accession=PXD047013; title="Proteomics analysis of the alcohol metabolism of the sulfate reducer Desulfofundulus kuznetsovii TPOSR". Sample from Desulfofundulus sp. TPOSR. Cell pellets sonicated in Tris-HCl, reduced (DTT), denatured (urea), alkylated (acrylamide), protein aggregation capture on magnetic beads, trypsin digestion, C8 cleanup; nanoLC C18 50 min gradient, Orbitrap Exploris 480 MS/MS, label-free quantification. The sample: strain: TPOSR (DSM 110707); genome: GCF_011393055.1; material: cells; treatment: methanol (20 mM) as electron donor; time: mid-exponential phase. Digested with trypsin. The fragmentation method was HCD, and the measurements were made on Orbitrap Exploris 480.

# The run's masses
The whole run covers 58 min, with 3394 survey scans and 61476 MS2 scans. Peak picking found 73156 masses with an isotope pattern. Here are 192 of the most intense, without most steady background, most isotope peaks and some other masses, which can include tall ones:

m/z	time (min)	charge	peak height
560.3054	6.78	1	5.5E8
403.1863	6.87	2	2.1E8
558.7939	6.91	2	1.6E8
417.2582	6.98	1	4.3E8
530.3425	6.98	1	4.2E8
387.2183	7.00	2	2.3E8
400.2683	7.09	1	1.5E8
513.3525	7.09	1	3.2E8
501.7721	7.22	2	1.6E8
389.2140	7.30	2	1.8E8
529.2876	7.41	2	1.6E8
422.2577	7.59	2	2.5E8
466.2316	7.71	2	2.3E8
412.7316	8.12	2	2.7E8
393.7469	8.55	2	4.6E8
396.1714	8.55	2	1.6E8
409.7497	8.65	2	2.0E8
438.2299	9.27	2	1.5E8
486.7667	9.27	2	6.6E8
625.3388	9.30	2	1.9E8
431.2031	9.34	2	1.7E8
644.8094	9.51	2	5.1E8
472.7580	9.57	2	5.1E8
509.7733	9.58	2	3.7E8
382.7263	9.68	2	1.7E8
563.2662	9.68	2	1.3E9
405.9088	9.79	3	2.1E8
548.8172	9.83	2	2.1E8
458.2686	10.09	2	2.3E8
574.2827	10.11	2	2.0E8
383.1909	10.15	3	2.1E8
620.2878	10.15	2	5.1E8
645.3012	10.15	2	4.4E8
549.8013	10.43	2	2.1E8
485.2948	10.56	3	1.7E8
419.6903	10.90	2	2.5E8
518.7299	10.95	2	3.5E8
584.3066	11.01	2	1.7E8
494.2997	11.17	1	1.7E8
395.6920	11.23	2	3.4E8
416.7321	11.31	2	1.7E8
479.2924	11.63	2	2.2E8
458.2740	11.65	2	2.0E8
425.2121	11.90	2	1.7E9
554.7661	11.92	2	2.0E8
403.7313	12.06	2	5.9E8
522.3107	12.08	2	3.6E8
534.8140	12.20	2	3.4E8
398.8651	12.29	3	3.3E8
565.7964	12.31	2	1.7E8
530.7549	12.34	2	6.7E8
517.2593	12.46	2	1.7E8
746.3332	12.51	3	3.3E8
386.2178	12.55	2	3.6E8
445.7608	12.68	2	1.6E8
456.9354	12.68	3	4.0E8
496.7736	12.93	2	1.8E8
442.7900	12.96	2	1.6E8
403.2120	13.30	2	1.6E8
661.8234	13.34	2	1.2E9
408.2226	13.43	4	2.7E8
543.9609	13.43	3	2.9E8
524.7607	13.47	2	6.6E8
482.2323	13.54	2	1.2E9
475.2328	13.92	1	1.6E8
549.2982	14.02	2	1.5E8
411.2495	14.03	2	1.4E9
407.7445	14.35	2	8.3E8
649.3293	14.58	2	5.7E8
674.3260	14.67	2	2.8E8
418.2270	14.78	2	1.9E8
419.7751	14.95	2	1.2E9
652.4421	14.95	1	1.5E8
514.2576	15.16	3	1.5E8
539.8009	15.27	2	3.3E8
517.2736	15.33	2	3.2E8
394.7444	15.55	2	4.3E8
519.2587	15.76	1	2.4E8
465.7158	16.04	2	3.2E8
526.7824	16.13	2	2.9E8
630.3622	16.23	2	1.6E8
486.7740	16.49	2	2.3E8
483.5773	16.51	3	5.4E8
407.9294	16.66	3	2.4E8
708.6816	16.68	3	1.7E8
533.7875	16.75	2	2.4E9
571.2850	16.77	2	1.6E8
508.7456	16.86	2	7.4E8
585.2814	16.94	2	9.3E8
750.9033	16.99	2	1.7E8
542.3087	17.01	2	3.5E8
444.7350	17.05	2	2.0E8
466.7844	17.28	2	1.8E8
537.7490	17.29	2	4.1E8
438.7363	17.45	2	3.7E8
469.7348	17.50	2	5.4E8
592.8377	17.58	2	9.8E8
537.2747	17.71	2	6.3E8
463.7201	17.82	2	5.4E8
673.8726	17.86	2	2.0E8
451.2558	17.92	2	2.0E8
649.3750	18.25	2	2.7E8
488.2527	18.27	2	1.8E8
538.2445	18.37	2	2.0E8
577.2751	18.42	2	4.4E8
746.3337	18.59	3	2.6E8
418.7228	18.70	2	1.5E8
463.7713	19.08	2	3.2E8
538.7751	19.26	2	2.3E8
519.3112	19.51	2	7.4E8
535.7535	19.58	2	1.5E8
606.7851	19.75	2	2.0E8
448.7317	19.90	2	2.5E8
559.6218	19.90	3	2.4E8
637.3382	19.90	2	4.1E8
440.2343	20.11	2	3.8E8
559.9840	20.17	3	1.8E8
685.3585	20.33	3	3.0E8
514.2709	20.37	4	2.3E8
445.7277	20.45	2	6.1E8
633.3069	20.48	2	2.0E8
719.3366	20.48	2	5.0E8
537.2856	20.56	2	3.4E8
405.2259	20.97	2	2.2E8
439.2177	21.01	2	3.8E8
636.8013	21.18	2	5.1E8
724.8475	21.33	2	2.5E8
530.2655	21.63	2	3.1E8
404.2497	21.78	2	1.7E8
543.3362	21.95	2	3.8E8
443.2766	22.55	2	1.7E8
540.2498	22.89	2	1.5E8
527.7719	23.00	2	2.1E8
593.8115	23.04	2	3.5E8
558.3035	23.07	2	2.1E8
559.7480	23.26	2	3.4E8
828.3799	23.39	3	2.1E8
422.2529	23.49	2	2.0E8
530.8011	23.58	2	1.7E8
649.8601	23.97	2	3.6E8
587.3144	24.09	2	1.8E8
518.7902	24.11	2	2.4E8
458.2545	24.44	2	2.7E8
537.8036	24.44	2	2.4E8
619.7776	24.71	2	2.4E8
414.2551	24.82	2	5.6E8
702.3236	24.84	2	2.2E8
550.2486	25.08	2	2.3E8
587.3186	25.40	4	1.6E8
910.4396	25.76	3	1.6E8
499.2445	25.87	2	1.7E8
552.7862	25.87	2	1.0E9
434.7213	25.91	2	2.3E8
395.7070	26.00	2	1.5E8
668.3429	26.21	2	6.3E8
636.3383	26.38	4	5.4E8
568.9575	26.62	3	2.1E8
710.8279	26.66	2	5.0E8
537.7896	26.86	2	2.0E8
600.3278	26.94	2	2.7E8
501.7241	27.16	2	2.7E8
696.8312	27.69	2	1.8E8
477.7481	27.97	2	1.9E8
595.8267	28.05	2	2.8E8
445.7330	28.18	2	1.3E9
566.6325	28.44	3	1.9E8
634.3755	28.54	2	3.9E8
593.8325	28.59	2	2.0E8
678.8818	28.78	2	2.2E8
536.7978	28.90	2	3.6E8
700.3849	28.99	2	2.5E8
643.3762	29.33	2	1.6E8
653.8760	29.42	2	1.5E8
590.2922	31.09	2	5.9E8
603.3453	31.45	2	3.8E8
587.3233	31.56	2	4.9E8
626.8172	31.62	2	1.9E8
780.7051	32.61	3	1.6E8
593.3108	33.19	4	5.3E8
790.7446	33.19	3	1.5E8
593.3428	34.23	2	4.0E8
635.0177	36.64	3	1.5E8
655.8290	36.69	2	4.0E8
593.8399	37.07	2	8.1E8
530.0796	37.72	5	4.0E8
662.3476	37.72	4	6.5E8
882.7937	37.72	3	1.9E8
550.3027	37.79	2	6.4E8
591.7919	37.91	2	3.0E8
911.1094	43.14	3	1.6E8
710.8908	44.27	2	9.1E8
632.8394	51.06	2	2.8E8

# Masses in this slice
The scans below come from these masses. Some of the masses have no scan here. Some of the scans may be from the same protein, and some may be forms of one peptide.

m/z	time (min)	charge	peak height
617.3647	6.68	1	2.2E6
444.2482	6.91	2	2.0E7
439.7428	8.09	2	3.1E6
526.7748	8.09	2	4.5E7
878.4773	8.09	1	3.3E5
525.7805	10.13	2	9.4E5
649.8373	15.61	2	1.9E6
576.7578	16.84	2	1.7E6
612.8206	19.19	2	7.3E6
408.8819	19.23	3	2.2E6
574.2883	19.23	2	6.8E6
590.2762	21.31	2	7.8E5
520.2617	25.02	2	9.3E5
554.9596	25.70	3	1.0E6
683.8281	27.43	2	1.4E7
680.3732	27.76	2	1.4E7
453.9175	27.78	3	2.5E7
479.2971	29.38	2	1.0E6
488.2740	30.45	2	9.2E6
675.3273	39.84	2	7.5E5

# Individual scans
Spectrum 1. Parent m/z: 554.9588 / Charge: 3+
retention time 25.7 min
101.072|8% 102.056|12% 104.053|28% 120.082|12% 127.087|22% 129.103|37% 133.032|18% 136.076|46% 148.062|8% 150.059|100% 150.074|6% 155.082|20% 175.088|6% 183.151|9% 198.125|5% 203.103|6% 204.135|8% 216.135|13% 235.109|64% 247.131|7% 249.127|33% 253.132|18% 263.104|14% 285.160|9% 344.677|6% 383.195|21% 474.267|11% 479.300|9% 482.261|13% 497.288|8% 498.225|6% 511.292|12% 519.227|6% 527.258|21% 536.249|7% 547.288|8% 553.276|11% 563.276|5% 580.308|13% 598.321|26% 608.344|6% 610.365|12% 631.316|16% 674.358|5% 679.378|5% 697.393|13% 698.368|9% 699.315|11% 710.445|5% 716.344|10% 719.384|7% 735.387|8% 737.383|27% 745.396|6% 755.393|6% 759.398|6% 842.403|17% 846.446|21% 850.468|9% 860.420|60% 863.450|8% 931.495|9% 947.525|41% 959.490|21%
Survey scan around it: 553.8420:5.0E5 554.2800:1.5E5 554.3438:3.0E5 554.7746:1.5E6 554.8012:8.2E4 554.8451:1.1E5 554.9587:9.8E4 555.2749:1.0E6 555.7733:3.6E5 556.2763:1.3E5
Assigned peaks: y2 = 204.135, y4 = 479.300, y5 = 608.344, y6 = 737.383, y7 = 850.468, y8 = 947.525, y8 2+ = 474.267, b2 = 155.082, b6 = 553.276, b7 = 716.344, y1-H2O = 129.103, y9-NH3 2+ = 547.288, b6-NH3 = 536.249, b7-NH3 = 699.315, a2 = 127.087, internal-LGN = 285.160, immonium E = 102.056, immonium F = 120.082, immonium Y = 136.076
Hits:
1) GPLGNNYPIEEFKGK, 0.99
Source protein: NAD(P)H-flavin reductase (SAMN02745219_00969, A0A1M6DM10, Desulfofundulus thermosubterraneus)

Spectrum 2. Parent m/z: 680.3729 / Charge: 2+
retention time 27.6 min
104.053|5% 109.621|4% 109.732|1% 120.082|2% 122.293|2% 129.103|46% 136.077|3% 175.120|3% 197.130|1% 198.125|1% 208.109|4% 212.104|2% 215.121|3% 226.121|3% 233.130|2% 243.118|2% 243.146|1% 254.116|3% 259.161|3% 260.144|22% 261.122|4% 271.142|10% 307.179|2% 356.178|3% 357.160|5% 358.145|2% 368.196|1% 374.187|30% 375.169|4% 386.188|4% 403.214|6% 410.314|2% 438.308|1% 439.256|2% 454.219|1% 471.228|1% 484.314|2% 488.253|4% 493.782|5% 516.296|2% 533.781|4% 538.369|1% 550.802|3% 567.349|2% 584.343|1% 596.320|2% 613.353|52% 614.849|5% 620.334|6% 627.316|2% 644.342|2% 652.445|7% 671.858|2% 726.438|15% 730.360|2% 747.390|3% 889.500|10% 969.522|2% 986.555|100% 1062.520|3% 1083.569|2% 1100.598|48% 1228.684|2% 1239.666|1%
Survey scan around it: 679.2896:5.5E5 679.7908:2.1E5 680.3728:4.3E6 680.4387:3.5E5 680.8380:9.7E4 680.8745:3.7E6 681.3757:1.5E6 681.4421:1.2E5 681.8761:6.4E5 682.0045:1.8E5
Assigned peaks: y1 = 175.120, y3 = 403.214, y4 = 516.296, y5 = 613.353, y5 2+ = 307.179, y6 = 726.438, y7 = 889.500, y8 = 986.555, y8 2+ = 493.782, y9 = 1100.598, y9 2+ = 550.802, y10 = 1228.684, y10 2+ = 614.849, b2 = 260.144, b3 = 374.187, b6 = 747.390, y3-NH3 = 386.188, y5-NH3 = 596.320, y8-NH3 = 969.522, y9-NH3 = 1083.569, b2-NH3 = 243.118, b3-H2O = 356.178, b3-NH3 = 357.160, b4-NH3 = 454.219, b6-NH3 = 730.360, precursor-NH3 2+ = 671.858, internal-NP = 212.104, internal-KN = 243.146, internal-NPY = 375.169, internal-NPYL = 488.253, internal-PYLPL = 584.343, immonium M = 104.053, immonium Y = 136.077
Hits:
1) MKNPYLPLPMR, 0.99
Source protein: NAD(P)H-flavin reductase (SAMN02745219_00969, A0A1M6DM10, Desulfofundulus thermosubterraneus)

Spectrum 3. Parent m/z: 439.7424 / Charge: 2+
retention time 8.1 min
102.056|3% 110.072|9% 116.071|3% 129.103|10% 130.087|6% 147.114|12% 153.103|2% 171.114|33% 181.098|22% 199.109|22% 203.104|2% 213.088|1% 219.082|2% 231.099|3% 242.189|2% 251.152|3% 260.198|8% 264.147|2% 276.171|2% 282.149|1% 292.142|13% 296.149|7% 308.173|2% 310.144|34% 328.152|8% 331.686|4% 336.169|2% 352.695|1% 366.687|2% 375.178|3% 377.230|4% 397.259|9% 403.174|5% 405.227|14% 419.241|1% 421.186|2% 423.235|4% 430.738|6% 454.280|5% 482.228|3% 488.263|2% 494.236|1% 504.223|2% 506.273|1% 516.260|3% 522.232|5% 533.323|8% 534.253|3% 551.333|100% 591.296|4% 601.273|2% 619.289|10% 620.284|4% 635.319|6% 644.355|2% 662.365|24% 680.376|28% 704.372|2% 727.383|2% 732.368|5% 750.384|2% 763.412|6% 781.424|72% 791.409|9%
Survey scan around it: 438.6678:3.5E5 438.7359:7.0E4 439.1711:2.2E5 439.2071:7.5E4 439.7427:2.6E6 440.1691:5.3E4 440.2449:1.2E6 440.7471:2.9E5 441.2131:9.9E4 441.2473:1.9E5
Assigned peaks: y1 = 147.114, y2 = 260.198, y3 = 397.259, y4 = 454.280, y5 = 551.333, y5 2+ = 276.171, y6 = 680.376, y7 = 781.424, b2 = 199.109, b3 = 328.152, b5 = 482.228, b6 = 619.289, b6 2+ = 310.144, b7 = 732.368, b7 2+ = 366.687, y1-H2O = 129.103, y1-NH3 = 130.087, y2-H2O = 242.189, y6-H2O = 662.365, y6-H2O 2+ = 331.686, y7-H2O = 763.412, b2-H2O = 181.098, b6-H2O = 601.273, a2 = 171.114, a6 = 591.296, a7 = 704.372, precursor-H2O 2+ = 430.738, internal-TE-CO = 203.104, internal-TE-H2O = 213.088, internal-TE = 231.099, internal-HL = 251.152, internal-PGH = 292.142, internal-GHL = 308.173, internal-PGHL = 405.227, internal-EPGH = 421.186, immonium E = 102.056, immonium H = 110.072
Hits:
1) PTEPGHLK, 0.99
Source protein: NAD(P)H-flavin reductase (SAMN02745219_00969, A0A1M6DM10, Desulfofundulus thermosubterraneus)

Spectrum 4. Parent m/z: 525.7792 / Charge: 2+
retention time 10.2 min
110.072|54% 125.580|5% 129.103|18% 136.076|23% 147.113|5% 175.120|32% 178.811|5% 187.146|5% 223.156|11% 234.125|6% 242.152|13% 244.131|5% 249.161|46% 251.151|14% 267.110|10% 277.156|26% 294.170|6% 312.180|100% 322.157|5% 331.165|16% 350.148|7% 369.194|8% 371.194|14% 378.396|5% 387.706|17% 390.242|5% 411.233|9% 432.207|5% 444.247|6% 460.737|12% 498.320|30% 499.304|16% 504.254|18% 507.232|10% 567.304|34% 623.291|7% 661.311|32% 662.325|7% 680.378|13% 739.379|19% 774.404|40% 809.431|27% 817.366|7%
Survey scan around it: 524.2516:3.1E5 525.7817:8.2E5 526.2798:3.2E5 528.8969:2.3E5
Assigned peaks: y1 = 175.120, y2 = 312.180, y5 = 661.311, y5 2+ = 331.165, y6 = 774.404, y6 2+ = 387.706, y7 2+ = 444.247, b2 = 277.156, b3 = 390.242, b6 = 739.379, y2-H2O = 294.170, y4-NH3 = 507.232, y5-H2O 2+ = 322.157, a2 = 249.161, internal-LH-CO = 223.156, internal-LH = 251.151, internal-HPD = 350.148, immonium H = 110.072, immonium Y = 136.076
Hits:
1) YILHPDHR, 0.98
Source protein: NAD(P)H-flavin reductase (SAMN02745219_00969, A0A1M6DM10, Desulfofundulus thermosubterraneus)

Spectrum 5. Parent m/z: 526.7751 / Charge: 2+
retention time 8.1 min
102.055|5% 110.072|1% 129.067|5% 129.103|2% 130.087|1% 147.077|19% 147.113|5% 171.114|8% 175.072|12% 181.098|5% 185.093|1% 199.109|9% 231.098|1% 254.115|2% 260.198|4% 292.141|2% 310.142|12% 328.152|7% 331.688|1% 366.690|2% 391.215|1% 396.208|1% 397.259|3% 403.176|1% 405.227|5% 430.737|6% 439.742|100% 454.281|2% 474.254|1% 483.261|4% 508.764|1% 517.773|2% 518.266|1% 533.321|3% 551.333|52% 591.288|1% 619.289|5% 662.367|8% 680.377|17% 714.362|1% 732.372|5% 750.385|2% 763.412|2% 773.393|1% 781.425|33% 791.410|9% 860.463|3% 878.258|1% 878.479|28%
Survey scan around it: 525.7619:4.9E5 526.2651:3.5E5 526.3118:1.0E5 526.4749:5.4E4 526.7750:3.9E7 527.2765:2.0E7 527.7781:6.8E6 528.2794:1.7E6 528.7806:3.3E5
Against scan 3, the neutral mass is about 174.07 Da heavier. The two peak together, so the shorter may have broken off the longer in the ion source. The peaks in common include scan 3's y1, y2, y3, y4, y5, y6 and y7.
Assigned peaks: y1 = 147.113, y2 = 260.198, y3 = 397.259, y4 = 454.281, y5 = 551.333, y6 = 680.377, y7 = 781.425, y7 2+ = 391.215, y8 = 878.479, y8 2+ = 439.742, y9 2+ = 483.261, b2 = 175.072, y1-H2O = 129.103, y1-NH3 = 130.087, y6-H2O = 662.367, y6-H2O 2+ = 331.688, y7-H2O = 763.412, y8-H2O = 860.463, y8-H2O 2+ = 430.737, y9-H2O 2+ = 474.254, b3-H2O = 254.115, a2 = 147.077, precursor-H2O 2+ = 517.773, precursor-NH3 2+ = 518.266, internal-PT-CO = 171.114, internal-PT-H2O = 181.098, internal-SP = 185.093, internal-PT = 199.109, internal-TE = 231.098, internal-PGH = 292.141, internal-PTE-H2O = 310.142, internal-PTE = 328.152, internal-PGHL = 405.227, internal-PTEPGH = 619.289, immonium E = 102.055, immonium H = 110.072
Hits:
1) SSPTEPGHLK, 0.99
Source protein: NAD(P)H-flavin reductase (SAMN02745219_00969, A0A1M6DM10, Desulfofundulus thermosubterraneus)

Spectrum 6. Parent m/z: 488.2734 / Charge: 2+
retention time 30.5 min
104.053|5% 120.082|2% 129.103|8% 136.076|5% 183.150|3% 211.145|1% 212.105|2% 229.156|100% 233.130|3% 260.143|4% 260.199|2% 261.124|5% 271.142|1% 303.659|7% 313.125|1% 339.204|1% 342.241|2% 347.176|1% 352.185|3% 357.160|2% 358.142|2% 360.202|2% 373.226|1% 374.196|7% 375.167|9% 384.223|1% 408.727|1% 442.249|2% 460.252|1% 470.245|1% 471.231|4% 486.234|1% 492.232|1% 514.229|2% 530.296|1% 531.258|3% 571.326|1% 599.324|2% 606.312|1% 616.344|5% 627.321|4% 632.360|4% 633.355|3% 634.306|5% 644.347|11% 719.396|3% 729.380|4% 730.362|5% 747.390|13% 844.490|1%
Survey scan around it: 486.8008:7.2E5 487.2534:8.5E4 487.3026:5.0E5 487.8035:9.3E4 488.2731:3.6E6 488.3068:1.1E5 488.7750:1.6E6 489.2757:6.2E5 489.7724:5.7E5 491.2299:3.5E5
Relative to scan 2, this peptide measures about 384.20 Da lighter. The peaks in common include scan 2's b2 and b6. Moved by the same mass: scan 2's y5 to 229.156 (y2 here), y6 to 342.241 (y3 here), y10 to 844.490 (y7 here).
Assigned peaks: y2 = 229.156, y3 = 342.241, y7 = 844.490, b2 = 260.143, b4 = 471.231, b5 = 634.306, b6 = 747.390, b6 2+ = 374.196, y2-H2O = 211.145, b3-NH3 = 357.160, b6-H2O = 729.380, b6-NH3 = 730.362, a5 = 606.312, a6 = 719.396, internal-NP = 212.105, internal-PY-CO = 233.130, internal-PY = 261.124, internal-NPY = 375.167, immonium M = 104.053, immonium Y = 136.076
Hits:
1) MKNPYLPL, 0.95
Source protein: NAD(P)H-flavin reductase (SAMN02745219_00969, A0A1M6DM10, Desulfofundulus thermosubterraneus)

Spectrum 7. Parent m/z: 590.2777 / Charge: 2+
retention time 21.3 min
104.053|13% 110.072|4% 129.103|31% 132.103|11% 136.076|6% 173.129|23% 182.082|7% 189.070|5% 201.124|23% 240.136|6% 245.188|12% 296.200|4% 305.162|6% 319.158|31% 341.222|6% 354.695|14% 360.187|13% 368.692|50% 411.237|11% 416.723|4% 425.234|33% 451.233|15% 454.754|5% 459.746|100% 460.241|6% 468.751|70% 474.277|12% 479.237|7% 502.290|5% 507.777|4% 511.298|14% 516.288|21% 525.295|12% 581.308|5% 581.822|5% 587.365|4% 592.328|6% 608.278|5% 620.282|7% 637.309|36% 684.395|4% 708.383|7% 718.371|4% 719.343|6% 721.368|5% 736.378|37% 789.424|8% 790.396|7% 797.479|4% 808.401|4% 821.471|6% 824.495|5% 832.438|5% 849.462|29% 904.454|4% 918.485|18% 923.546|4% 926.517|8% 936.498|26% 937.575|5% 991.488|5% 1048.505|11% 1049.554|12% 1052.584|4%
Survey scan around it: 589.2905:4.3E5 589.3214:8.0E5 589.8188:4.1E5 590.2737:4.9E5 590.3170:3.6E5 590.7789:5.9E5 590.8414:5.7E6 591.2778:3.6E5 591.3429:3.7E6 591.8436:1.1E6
Assigned peaks: y4 = 474.277, y5 = 587.365, y7 = 789.424, y8 = 904.454, y9 = 991.488, y10 = 1048.505, b2 = 189.070, y1-H2O = 129.103, immonium M = 104.053
Hits:
1) MGSDSDLPVMK, 0.90
Source protein: N5-carboxyaminoimidazole ribonucleotide mutase (purE, A0A1M6IVV6, Desulfofundulus thermosubterraneus)

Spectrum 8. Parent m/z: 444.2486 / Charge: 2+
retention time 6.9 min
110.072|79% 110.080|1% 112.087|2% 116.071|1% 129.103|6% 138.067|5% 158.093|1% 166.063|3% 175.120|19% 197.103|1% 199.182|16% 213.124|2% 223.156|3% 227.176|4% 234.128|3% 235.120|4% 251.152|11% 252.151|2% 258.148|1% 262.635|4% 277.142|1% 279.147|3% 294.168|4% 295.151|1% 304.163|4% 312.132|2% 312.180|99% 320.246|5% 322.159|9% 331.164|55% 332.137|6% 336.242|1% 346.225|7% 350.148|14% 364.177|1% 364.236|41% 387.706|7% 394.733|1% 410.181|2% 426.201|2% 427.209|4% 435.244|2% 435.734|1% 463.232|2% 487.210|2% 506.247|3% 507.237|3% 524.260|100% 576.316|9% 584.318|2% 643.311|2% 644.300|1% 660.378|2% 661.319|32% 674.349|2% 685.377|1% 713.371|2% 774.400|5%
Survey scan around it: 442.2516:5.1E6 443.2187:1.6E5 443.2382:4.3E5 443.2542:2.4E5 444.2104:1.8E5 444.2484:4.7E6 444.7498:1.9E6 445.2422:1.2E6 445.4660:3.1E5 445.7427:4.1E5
Against scan 4, this peptide measures about 163.06 Da lighter. Recurring here: that scan's y1, y2, y5, y5 2+, y6 and y6 2+. Moved by the same mass: scan 4's b3 to 227.176 (b2 here), b6 to 576.316 (b5 here).
Assigned peaks: y1 = 175.120, y2 = 312.180, y3 = 427.209, y4 = 524.260, y4 2+ = 262.635, y5 = 661.319, y5 2+ = 331.164, y6 = 774.400, y6 2+ = 387.706, b2 = 227.176, b3 = 364.236, b5 = 576.316, b6 = 713.371, y1-NH3 = 158.093, y2-H2O = 294.168, y2-NH3 = 295.151, y3-NH3 = 410.181, y4-H2O = 506.247, y4-NH3 = 507.237, y5-H2O = 643.311, y5-H2O 2+ = 322.159, b3-H2O = 346.225, a2 = 199.182, a3 = 336.242, a6 = 685.377, precursor-H2O 2+ = 435.244, precursor-NH3 2+ = 435.734, internal-LH-CO = 223.156, internal-HP = 235.120, internal-LH = 251.152, internal-HPD = 350.148, internal-LHPD = 463.232, internal-HPDH = 487.210, immonium H = 110.072, immonium R-NH3 = 112.087
Hits:
1) ILHPDHR, 0.99
Source protein: NAD(P)H-flavin reductase (SAMN02745219_00969, A0A1M6DM10, Desulfofundulus thermosubterraneus)

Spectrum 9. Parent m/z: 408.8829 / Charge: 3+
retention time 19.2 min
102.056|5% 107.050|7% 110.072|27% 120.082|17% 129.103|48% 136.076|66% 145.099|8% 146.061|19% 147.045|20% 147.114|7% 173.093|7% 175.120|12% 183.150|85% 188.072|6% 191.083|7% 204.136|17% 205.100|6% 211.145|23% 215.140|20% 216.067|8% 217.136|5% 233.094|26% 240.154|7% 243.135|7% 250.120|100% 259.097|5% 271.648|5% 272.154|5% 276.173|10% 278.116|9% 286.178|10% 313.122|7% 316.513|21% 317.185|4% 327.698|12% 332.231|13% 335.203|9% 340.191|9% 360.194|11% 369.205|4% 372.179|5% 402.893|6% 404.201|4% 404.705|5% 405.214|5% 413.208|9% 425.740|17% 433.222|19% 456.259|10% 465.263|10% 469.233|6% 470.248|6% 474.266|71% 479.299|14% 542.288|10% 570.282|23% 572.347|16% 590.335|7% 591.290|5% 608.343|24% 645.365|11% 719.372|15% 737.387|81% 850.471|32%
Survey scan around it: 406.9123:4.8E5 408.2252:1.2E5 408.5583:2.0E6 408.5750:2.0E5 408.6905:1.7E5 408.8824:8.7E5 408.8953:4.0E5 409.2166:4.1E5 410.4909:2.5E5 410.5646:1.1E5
Against scan 1, the neutral mass is about 438.23 Da lighter. Shared peaks include that scan's y2, y4, y5, y6, y7 and y8 2+. Shifted by that mass: scan 1's b7 to 278.116 (b2 here).
Assigned peaks: y1 = 147.114, y2 = 204.136, y3 = 332.231, y4 = 479.299, y4 2+ = 240.154, y5 = 608.343, y6 = 737.387, y7 = 850.471, y7 2+ = 425.740, y8 2+ = 474.266, y8 3+ = 316.513, b2 = 278.116, y1-H2O = 129.103, y5-H2O = 590.335, y6-H2O = 719.372, y6-H2O 2+ = 360.194, y8-H2O 2+ = 465.263, a2 = 250.120, internal-PI-CO = 183.150, internal-PI = 211.145, internal-IE-CO = 215.140, internal-IE = 243.135, internal-FK = 276.173, internal-PIE = 340.191, internal-IEE = 372.179, internal-EFK = 405.214, internal-PIEE = 469.233, immonium E = 102.056, immonium F = 120.082, immonium Y = 136.076
Hits:
1) NYPIEEFKGK, 0.99
Source protein: NAD(P)H-flavin reductase (SAMN02745219_00969, A0A1M6DM10, Desulfofundulus thermosubterraneus)

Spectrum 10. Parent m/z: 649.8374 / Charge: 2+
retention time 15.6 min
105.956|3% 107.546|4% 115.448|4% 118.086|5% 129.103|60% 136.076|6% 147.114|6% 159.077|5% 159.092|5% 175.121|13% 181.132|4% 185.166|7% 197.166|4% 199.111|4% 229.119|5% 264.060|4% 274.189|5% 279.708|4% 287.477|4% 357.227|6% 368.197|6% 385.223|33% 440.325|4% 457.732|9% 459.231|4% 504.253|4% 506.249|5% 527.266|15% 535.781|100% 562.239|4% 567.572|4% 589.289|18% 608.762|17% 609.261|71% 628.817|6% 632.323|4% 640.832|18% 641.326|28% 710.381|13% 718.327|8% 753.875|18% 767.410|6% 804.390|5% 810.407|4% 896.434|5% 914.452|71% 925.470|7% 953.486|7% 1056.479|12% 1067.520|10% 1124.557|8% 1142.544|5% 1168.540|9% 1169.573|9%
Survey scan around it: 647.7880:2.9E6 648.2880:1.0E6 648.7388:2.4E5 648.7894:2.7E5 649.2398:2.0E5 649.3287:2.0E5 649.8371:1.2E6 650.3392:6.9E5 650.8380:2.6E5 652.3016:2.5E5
Assigned peaks: y1 = 175.121, y5 = 589.289, y6 = 718.327, y8 = 914.452, y8 2+ = 457.732, y9 2+ = 535.781, b2 = 229.119, b3 = 385.223, b6 = 710.381, b7 = 767.410, b8 = 953.486, b9 = 1067.520, b10 = 1124.557, y8-H2O = 896.434, y9-NH3 2+ = 527.266, y10-NH3 = 1168.540, b3-NH3 = 368.197, a3 = 357.227, precursor-H2O 2+ = 640.832, precursor-NH3 2+ = 641.326, immonium W = 159.092
Hits:
1) IDRPVEGWNGR, 0.99
Source protein: NAD(P)H-flavin reductase (SAMN02745219_00969, A0A1M6DM10, Desulfofundulus thermosubterraneus)

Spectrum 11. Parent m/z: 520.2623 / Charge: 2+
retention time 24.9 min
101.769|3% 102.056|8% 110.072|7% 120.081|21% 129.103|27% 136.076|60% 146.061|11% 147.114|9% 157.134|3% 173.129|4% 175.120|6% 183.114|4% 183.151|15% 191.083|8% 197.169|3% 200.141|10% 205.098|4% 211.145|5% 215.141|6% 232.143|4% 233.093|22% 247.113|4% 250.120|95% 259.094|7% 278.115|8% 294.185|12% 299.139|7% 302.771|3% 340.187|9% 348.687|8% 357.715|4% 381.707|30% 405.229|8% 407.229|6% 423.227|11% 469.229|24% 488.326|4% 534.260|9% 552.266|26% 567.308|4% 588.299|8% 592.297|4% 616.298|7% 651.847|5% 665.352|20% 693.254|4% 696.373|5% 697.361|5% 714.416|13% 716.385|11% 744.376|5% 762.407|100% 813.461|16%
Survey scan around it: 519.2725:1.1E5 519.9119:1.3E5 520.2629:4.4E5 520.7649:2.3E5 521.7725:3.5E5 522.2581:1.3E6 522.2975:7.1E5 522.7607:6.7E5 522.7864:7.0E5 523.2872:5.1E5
Relative to scan 9, the neutral mass is about 185.12 Da lighter. Shared peaks include scan 9's b2 and y1. Shifted by that mass, divided by the ion's charge: scan 9's y4 to 294.185 (y2 here), y5 to 423.227 (y3 here), y6 to 552.266 (y4 here), y7 to 665.352 (y5 here), y8 2+ to 381.707 (y6 2+ here).
Assigned peaks: y1 = 147.114, y2 = 294.185, y3 = 423.227, y4 = 552.266, y5 = 665.352, y6 = 762.407, y6 2+ = 381.707, b2 = 278.115, y1-H2O = 129.103, y4-H2O = 534.260, a2 = 250.120, internal-PI-CO = 183.151, internal-PI = 211.145, internal-EE = 259.094, internal-PIE = 340.187, internal-PIEE = 469.229, internal-PIEEF = 616.298, immonium E = 102.056, immonium F = 120.081, immonium Y = 136.076
Hits:
1) NYPIEEFK, 0.99
Source protein: NAD(P)H-flavin reductase (SAMN02745219_00969, A0A1M6DM10, Desulfofundulus thermosubterraneus)

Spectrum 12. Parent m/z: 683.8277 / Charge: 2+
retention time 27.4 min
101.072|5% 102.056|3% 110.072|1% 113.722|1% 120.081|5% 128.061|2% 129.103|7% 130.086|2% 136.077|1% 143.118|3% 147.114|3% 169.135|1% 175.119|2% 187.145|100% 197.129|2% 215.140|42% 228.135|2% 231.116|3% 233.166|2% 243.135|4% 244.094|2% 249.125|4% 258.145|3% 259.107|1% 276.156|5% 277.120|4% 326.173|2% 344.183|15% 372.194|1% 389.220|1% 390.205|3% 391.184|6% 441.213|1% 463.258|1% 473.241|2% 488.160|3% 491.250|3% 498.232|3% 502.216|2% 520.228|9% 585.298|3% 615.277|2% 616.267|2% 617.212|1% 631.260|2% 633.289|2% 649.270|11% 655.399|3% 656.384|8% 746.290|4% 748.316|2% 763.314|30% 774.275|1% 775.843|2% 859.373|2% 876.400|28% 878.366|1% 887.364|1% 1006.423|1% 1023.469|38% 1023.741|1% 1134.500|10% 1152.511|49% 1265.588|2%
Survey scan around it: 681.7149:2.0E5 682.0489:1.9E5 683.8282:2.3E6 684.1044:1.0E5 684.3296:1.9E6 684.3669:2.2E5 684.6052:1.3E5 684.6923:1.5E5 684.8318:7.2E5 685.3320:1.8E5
Assigned peaks: y1 = 147.114, y2 = 276.156, y3 = 391.184, y4 = 520.228, y5 = 649.270, y6 = 763.314, y7 = 876.400, y8 = 1023.469, y9 = 1152.511, y10 = 1265.588, b2 = 215.140, b3 = 344.183, b4 = 491.250, y1-H2O = 129.103, y1-NH3 = 130.086, y2-H2O = 258.145, y4-H2O = 502.216, y5-H2O = 631.260, y6-NH3 = 746.290, y7-NH3 = 859.373, y9-H2O = 1134.500, b2-H2O = 197.129, b3-H2O = 326.173, b4-H2O = 473.241, a2 = 187.145, a4 = 463.258, internal-LN = 228.135, internal-LE = 243.135, internal-NE = 244.094, internal-EF-CO = 249.125, internal-EF-H2O = 259.107, internal-EF = 277.120, internal-LEF-H2O = 372.194, internal-LEF = 390.205, immonium E = 102.056, immonium F = 120.081
Hits:
1) TLEFLNEEDEK, 0.99
Source protein: NAD(P)H-flavin reductase (SAMN02745219_00969, A0A1M6DM10, Desulfofundulus thermosubterraneus)

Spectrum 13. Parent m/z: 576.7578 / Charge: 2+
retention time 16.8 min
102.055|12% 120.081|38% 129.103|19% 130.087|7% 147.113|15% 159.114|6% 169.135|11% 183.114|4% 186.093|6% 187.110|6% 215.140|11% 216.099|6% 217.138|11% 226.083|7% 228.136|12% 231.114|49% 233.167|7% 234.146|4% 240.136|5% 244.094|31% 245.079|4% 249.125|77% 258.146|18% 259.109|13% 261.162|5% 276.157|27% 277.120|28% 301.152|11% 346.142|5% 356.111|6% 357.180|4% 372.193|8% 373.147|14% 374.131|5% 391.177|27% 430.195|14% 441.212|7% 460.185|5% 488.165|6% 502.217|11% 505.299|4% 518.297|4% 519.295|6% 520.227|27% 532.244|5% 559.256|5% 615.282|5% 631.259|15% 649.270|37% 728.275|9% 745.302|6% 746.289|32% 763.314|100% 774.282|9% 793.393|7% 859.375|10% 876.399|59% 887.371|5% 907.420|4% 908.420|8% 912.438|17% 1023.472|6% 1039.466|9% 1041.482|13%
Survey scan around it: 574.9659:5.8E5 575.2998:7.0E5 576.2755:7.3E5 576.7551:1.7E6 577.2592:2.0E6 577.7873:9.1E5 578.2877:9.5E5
Relative to scan 12, the neutral mass is about 214.14 Da lighter. The peaks in common include scan 12's y1, y2, y4, y5, y6, y7 and y8.
Assigned peaks: y1 = 147.113, y2 = 276.157, y4 = 520.227, y5 = 649.270, y6 = 763.314, y7 = 876.399, y8 = 1023.472, b2 = 277.120, y1-H2O = 129.103, y1-NH3 = 130.087, y2-H2O = 258.146, y4-H2O = 502.217, y5-H2O = 631.259, y6-NH3 = 746.289, y7-NH3 = 859.375, b2-H2O = 259.109, b3-H2O = 372.193, b5-H2O = 615.282, b6-NH3 = 745.302, a1 = 102.055, a2 = 249.125, internal-NE-CO = 216.099, internal-NE-H2O = 226.083, internal-LN = 228.136, internal-FL-CO = 233.167, internal-NE = 244.094, internal-ED = 245.079, internal-FL = 261.162, internal-LNE = 357.180, internal-NEED = 488.165, immonium F = 120.081
Hits:
1) EFLNEEDEK, 0.99
Source protein: NAD(P)H-flavin reductase (SAMN02745219_00969, A0A1M6DM10, Desulfofundulus thermosubterraneus)

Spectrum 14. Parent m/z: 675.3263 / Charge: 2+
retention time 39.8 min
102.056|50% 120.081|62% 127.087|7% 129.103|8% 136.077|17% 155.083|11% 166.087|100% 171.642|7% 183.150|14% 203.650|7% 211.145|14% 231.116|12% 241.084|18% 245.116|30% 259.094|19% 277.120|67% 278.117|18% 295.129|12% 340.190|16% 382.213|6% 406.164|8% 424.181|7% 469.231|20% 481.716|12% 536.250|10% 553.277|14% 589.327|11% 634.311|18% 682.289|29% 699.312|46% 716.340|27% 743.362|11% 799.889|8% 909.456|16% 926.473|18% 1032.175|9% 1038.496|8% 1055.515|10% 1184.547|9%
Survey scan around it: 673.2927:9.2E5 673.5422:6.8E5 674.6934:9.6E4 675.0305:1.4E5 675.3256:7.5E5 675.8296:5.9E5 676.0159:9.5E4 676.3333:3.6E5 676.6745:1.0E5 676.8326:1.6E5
Relative to scan 1, this peptide measures about 313.22 Da lighter. Recurring here: that scan's b2, b6 and b7. Shifted by that mass: scan 1's y4 to 166.087 (y1 here), y5 to 295.129 (y2 here), y8 to 634.311 (y5 here).
Assigned peaks: y1 = 166.087, y2 = 295.129, y5 = 634.311, b2 = 155.083, b6 = 553.277, b7 = 716.340, b9 = 926.473, b10 = 1055.515, b11 = 1184.547, y2-H2O = 277.120, y3-H2O = 406.164, b6-NH3 = 536.250, b7-NH3 = 699.312, b9-NH3 = 909.456, b10-NH3 = 1038.496, a2 = 127.087, internal-PL-CO = 183.150, internal-PL = 211.145, internal-EE-H2O = 241.084, internal-EE = 259.094, internal-NY = 278.117, internal-PIE = 340.190, internal-PLGN = 382.213, internal-PIEE = 469.231, immonium E = 102.056, immonium F = 120.081, immonium Y = 136.077
Hits:
1) GPLGNNYPIEEF, 0.99
Source protein: NAD(P)H-flavin reductase (SAMN02745219_00969, A0A1M6DM10, Desulfofundulus thermosubterraneus)

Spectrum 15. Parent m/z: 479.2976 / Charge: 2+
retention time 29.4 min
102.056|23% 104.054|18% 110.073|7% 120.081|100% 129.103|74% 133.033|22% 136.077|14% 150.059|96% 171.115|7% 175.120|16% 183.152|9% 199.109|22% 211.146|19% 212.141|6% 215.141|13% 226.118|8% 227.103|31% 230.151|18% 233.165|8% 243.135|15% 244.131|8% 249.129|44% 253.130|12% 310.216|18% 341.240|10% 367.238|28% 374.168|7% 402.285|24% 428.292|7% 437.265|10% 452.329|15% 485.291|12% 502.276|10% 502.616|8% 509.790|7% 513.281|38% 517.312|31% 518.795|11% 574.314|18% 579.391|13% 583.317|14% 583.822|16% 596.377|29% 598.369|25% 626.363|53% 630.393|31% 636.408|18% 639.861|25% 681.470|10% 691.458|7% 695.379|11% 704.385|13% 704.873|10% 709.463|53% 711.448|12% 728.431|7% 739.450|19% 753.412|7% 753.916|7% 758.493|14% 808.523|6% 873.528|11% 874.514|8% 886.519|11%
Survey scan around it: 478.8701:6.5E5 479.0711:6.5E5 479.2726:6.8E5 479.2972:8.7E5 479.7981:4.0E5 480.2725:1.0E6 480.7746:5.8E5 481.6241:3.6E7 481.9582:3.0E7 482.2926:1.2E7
Assigned peaks: y1 = 150.059, y2 = 249.129, y7 = 728.431, b2 = 230.151, b6 = 596.377, b7 = 709.463, b8 = 808.523, b2-H2O = 212.141, b7-H2O = 691.458, a7 = 681.470, internal-PLV = 310.216, internal-PLVG = 367.238, internal-PLVGIV = 579.391, immonium M = 104.054
Hits:
1) TKPLVGIVM, 0.95
Source protein: N5-carboxyaminoimidazole ribonucleotide mutase (purE, A0A1M6IVV6, Desulfofundulus thermosubterraneus)

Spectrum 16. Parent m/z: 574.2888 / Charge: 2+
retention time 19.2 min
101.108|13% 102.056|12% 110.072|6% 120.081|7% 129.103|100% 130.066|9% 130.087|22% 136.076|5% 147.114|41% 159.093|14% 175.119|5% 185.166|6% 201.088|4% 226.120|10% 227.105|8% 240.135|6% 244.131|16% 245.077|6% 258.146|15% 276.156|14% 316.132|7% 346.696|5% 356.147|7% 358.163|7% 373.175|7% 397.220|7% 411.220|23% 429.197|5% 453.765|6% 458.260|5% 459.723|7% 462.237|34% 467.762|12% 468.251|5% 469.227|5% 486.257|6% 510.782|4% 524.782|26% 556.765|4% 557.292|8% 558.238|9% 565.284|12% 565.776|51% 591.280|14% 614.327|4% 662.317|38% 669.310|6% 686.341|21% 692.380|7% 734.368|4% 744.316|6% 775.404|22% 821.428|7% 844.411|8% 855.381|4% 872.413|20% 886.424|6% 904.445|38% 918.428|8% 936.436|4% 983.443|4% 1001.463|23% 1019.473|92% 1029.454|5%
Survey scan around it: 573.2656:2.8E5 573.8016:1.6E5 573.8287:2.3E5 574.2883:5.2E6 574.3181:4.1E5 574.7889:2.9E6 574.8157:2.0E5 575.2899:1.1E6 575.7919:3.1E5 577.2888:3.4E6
Assigned peaks: y1 = 147.114, y2 = 276.156, y3 = 462.237, y4 = 591.280, y5 = 662.317, y6 = 775.404, y7 = 904.445, y8 = 1019.473, b2 = 244.131, b3 = 373.175, b4 = 486.257, b5 = 557.292, b6 = 686.341, b7 = 872.413, b8 = 1001.463, y1-H2O = 129.103, y1-NH3 = 130.087, y2-H2O = 258.146, b2-H2O = 226.120, b2-NH3 = 227.105, b3-NH3 = 356.147, b4-H2O = 468.251, b4-NH3 = 469.227, b6-NH3 = 669.310, b8-H2O = 983.443, a1 = 101.108, a4 = 458.260, precursor-H2O 2+ = 565.284, precursor-NH3 2+ = 565.776, internal-AE = 201.088, internal-DE = 245.077, internal-EW = 316.132, internal-DEL = 358.163, internal-DELA = 429.197, immonium E = 102.056, immonium W = 159.093
Hits:
1) KDELAEWEK, 0.99
Source protein: NAD(P)H-flavin reductase (SAMN02745219_00969, A0A1M6DM10, Desulfofundulus thermosubterraneus)

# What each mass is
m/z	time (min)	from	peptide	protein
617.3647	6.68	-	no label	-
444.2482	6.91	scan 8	ILHPDHR	NAD(P)H-flavin reductase (A0A1M6DM10)
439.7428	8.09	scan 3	PTEPGHLK	NAD(P)H-flavin reductase (A0A1M6DM10)
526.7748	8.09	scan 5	SSPTEPGHLK	NAD(P)H-flavin reductase (A0A1M6DM10)
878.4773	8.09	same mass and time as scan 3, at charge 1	PTEPGHLK	NAD(P)H-flavin reductase (A0A1M6DM10)
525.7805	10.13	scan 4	YILHPDHR	NAD(P)H-flavin reductase (A0A1M6DM10)
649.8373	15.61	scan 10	IDRPVEGWNGR	NAD(P)H-flavin reductase (A0A1M6DM10)
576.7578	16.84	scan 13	EFLNEEDEK	NAD(P)H-flavin reductase (A0A1M6DM10)
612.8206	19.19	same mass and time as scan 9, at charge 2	NYPIEEFKGK	NAD(P)H-flavin reductase (A0A1M6DM10)
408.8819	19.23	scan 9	NYPIEEFKGK	NAD(P)H-flavin reductase (A0A1M6DM10)
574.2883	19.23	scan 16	KDELAEWEK	NAD(P)H-flavin reductase (A0A1M6DM10)
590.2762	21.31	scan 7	MGSDSDLPVMK	purE
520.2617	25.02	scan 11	NYPIEEFK	NAD(P)H-flavin reductase (A0A1M6DM10)
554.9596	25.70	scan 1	GPLGNNYPIEEFKGK	NAD(P)H-flavin reductase (A0A1M6DM10)
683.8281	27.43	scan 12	TLEFLNEEDEK	NAD(P)H-flavin reductase (A0A1M6DM10)
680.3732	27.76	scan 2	MKNPYLPLPMR	NAD(P)H-flavin reductase (A0A1M6DM10)
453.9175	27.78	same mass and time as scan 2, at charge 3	MKNPYLPLPMR	NAD(P)H-flavin reductase (A0A1M6DM10)
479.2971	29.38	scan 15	TKPLVGIVM	purE
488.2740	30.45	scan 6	MKNPYLPL	NAD(P)H-flavin reductase (A0A1M6DM10)
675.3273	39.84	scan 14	GPLGNNYPIEEF	NAD(P)H-flavin reductase (A0A1M6DM10)

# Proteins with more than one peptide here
- Scans 1, 2, 3, 4, 5, 6, 8, 9, 10, 11, 12, 13, 14 and 16: 14 peptides of NAD(P)H-flavin reductase (SAMN02745219_00969, A0A1M6DM10, Desulfofundulus thermosubterraneus). These scans cover residues 1-11, 28-38, 64-73, 99-113, 133-140, 161-169 and 179-189 of its 279 residues.
- Scans 7 and 15: 2 peptides of N5-carboxyaminoimidazole ribonucleotide mutase (purE, A0A1M6IVV6, Desulfofundulus thermosubterraneus). These scans cover residues 2-20 of its 177 residues.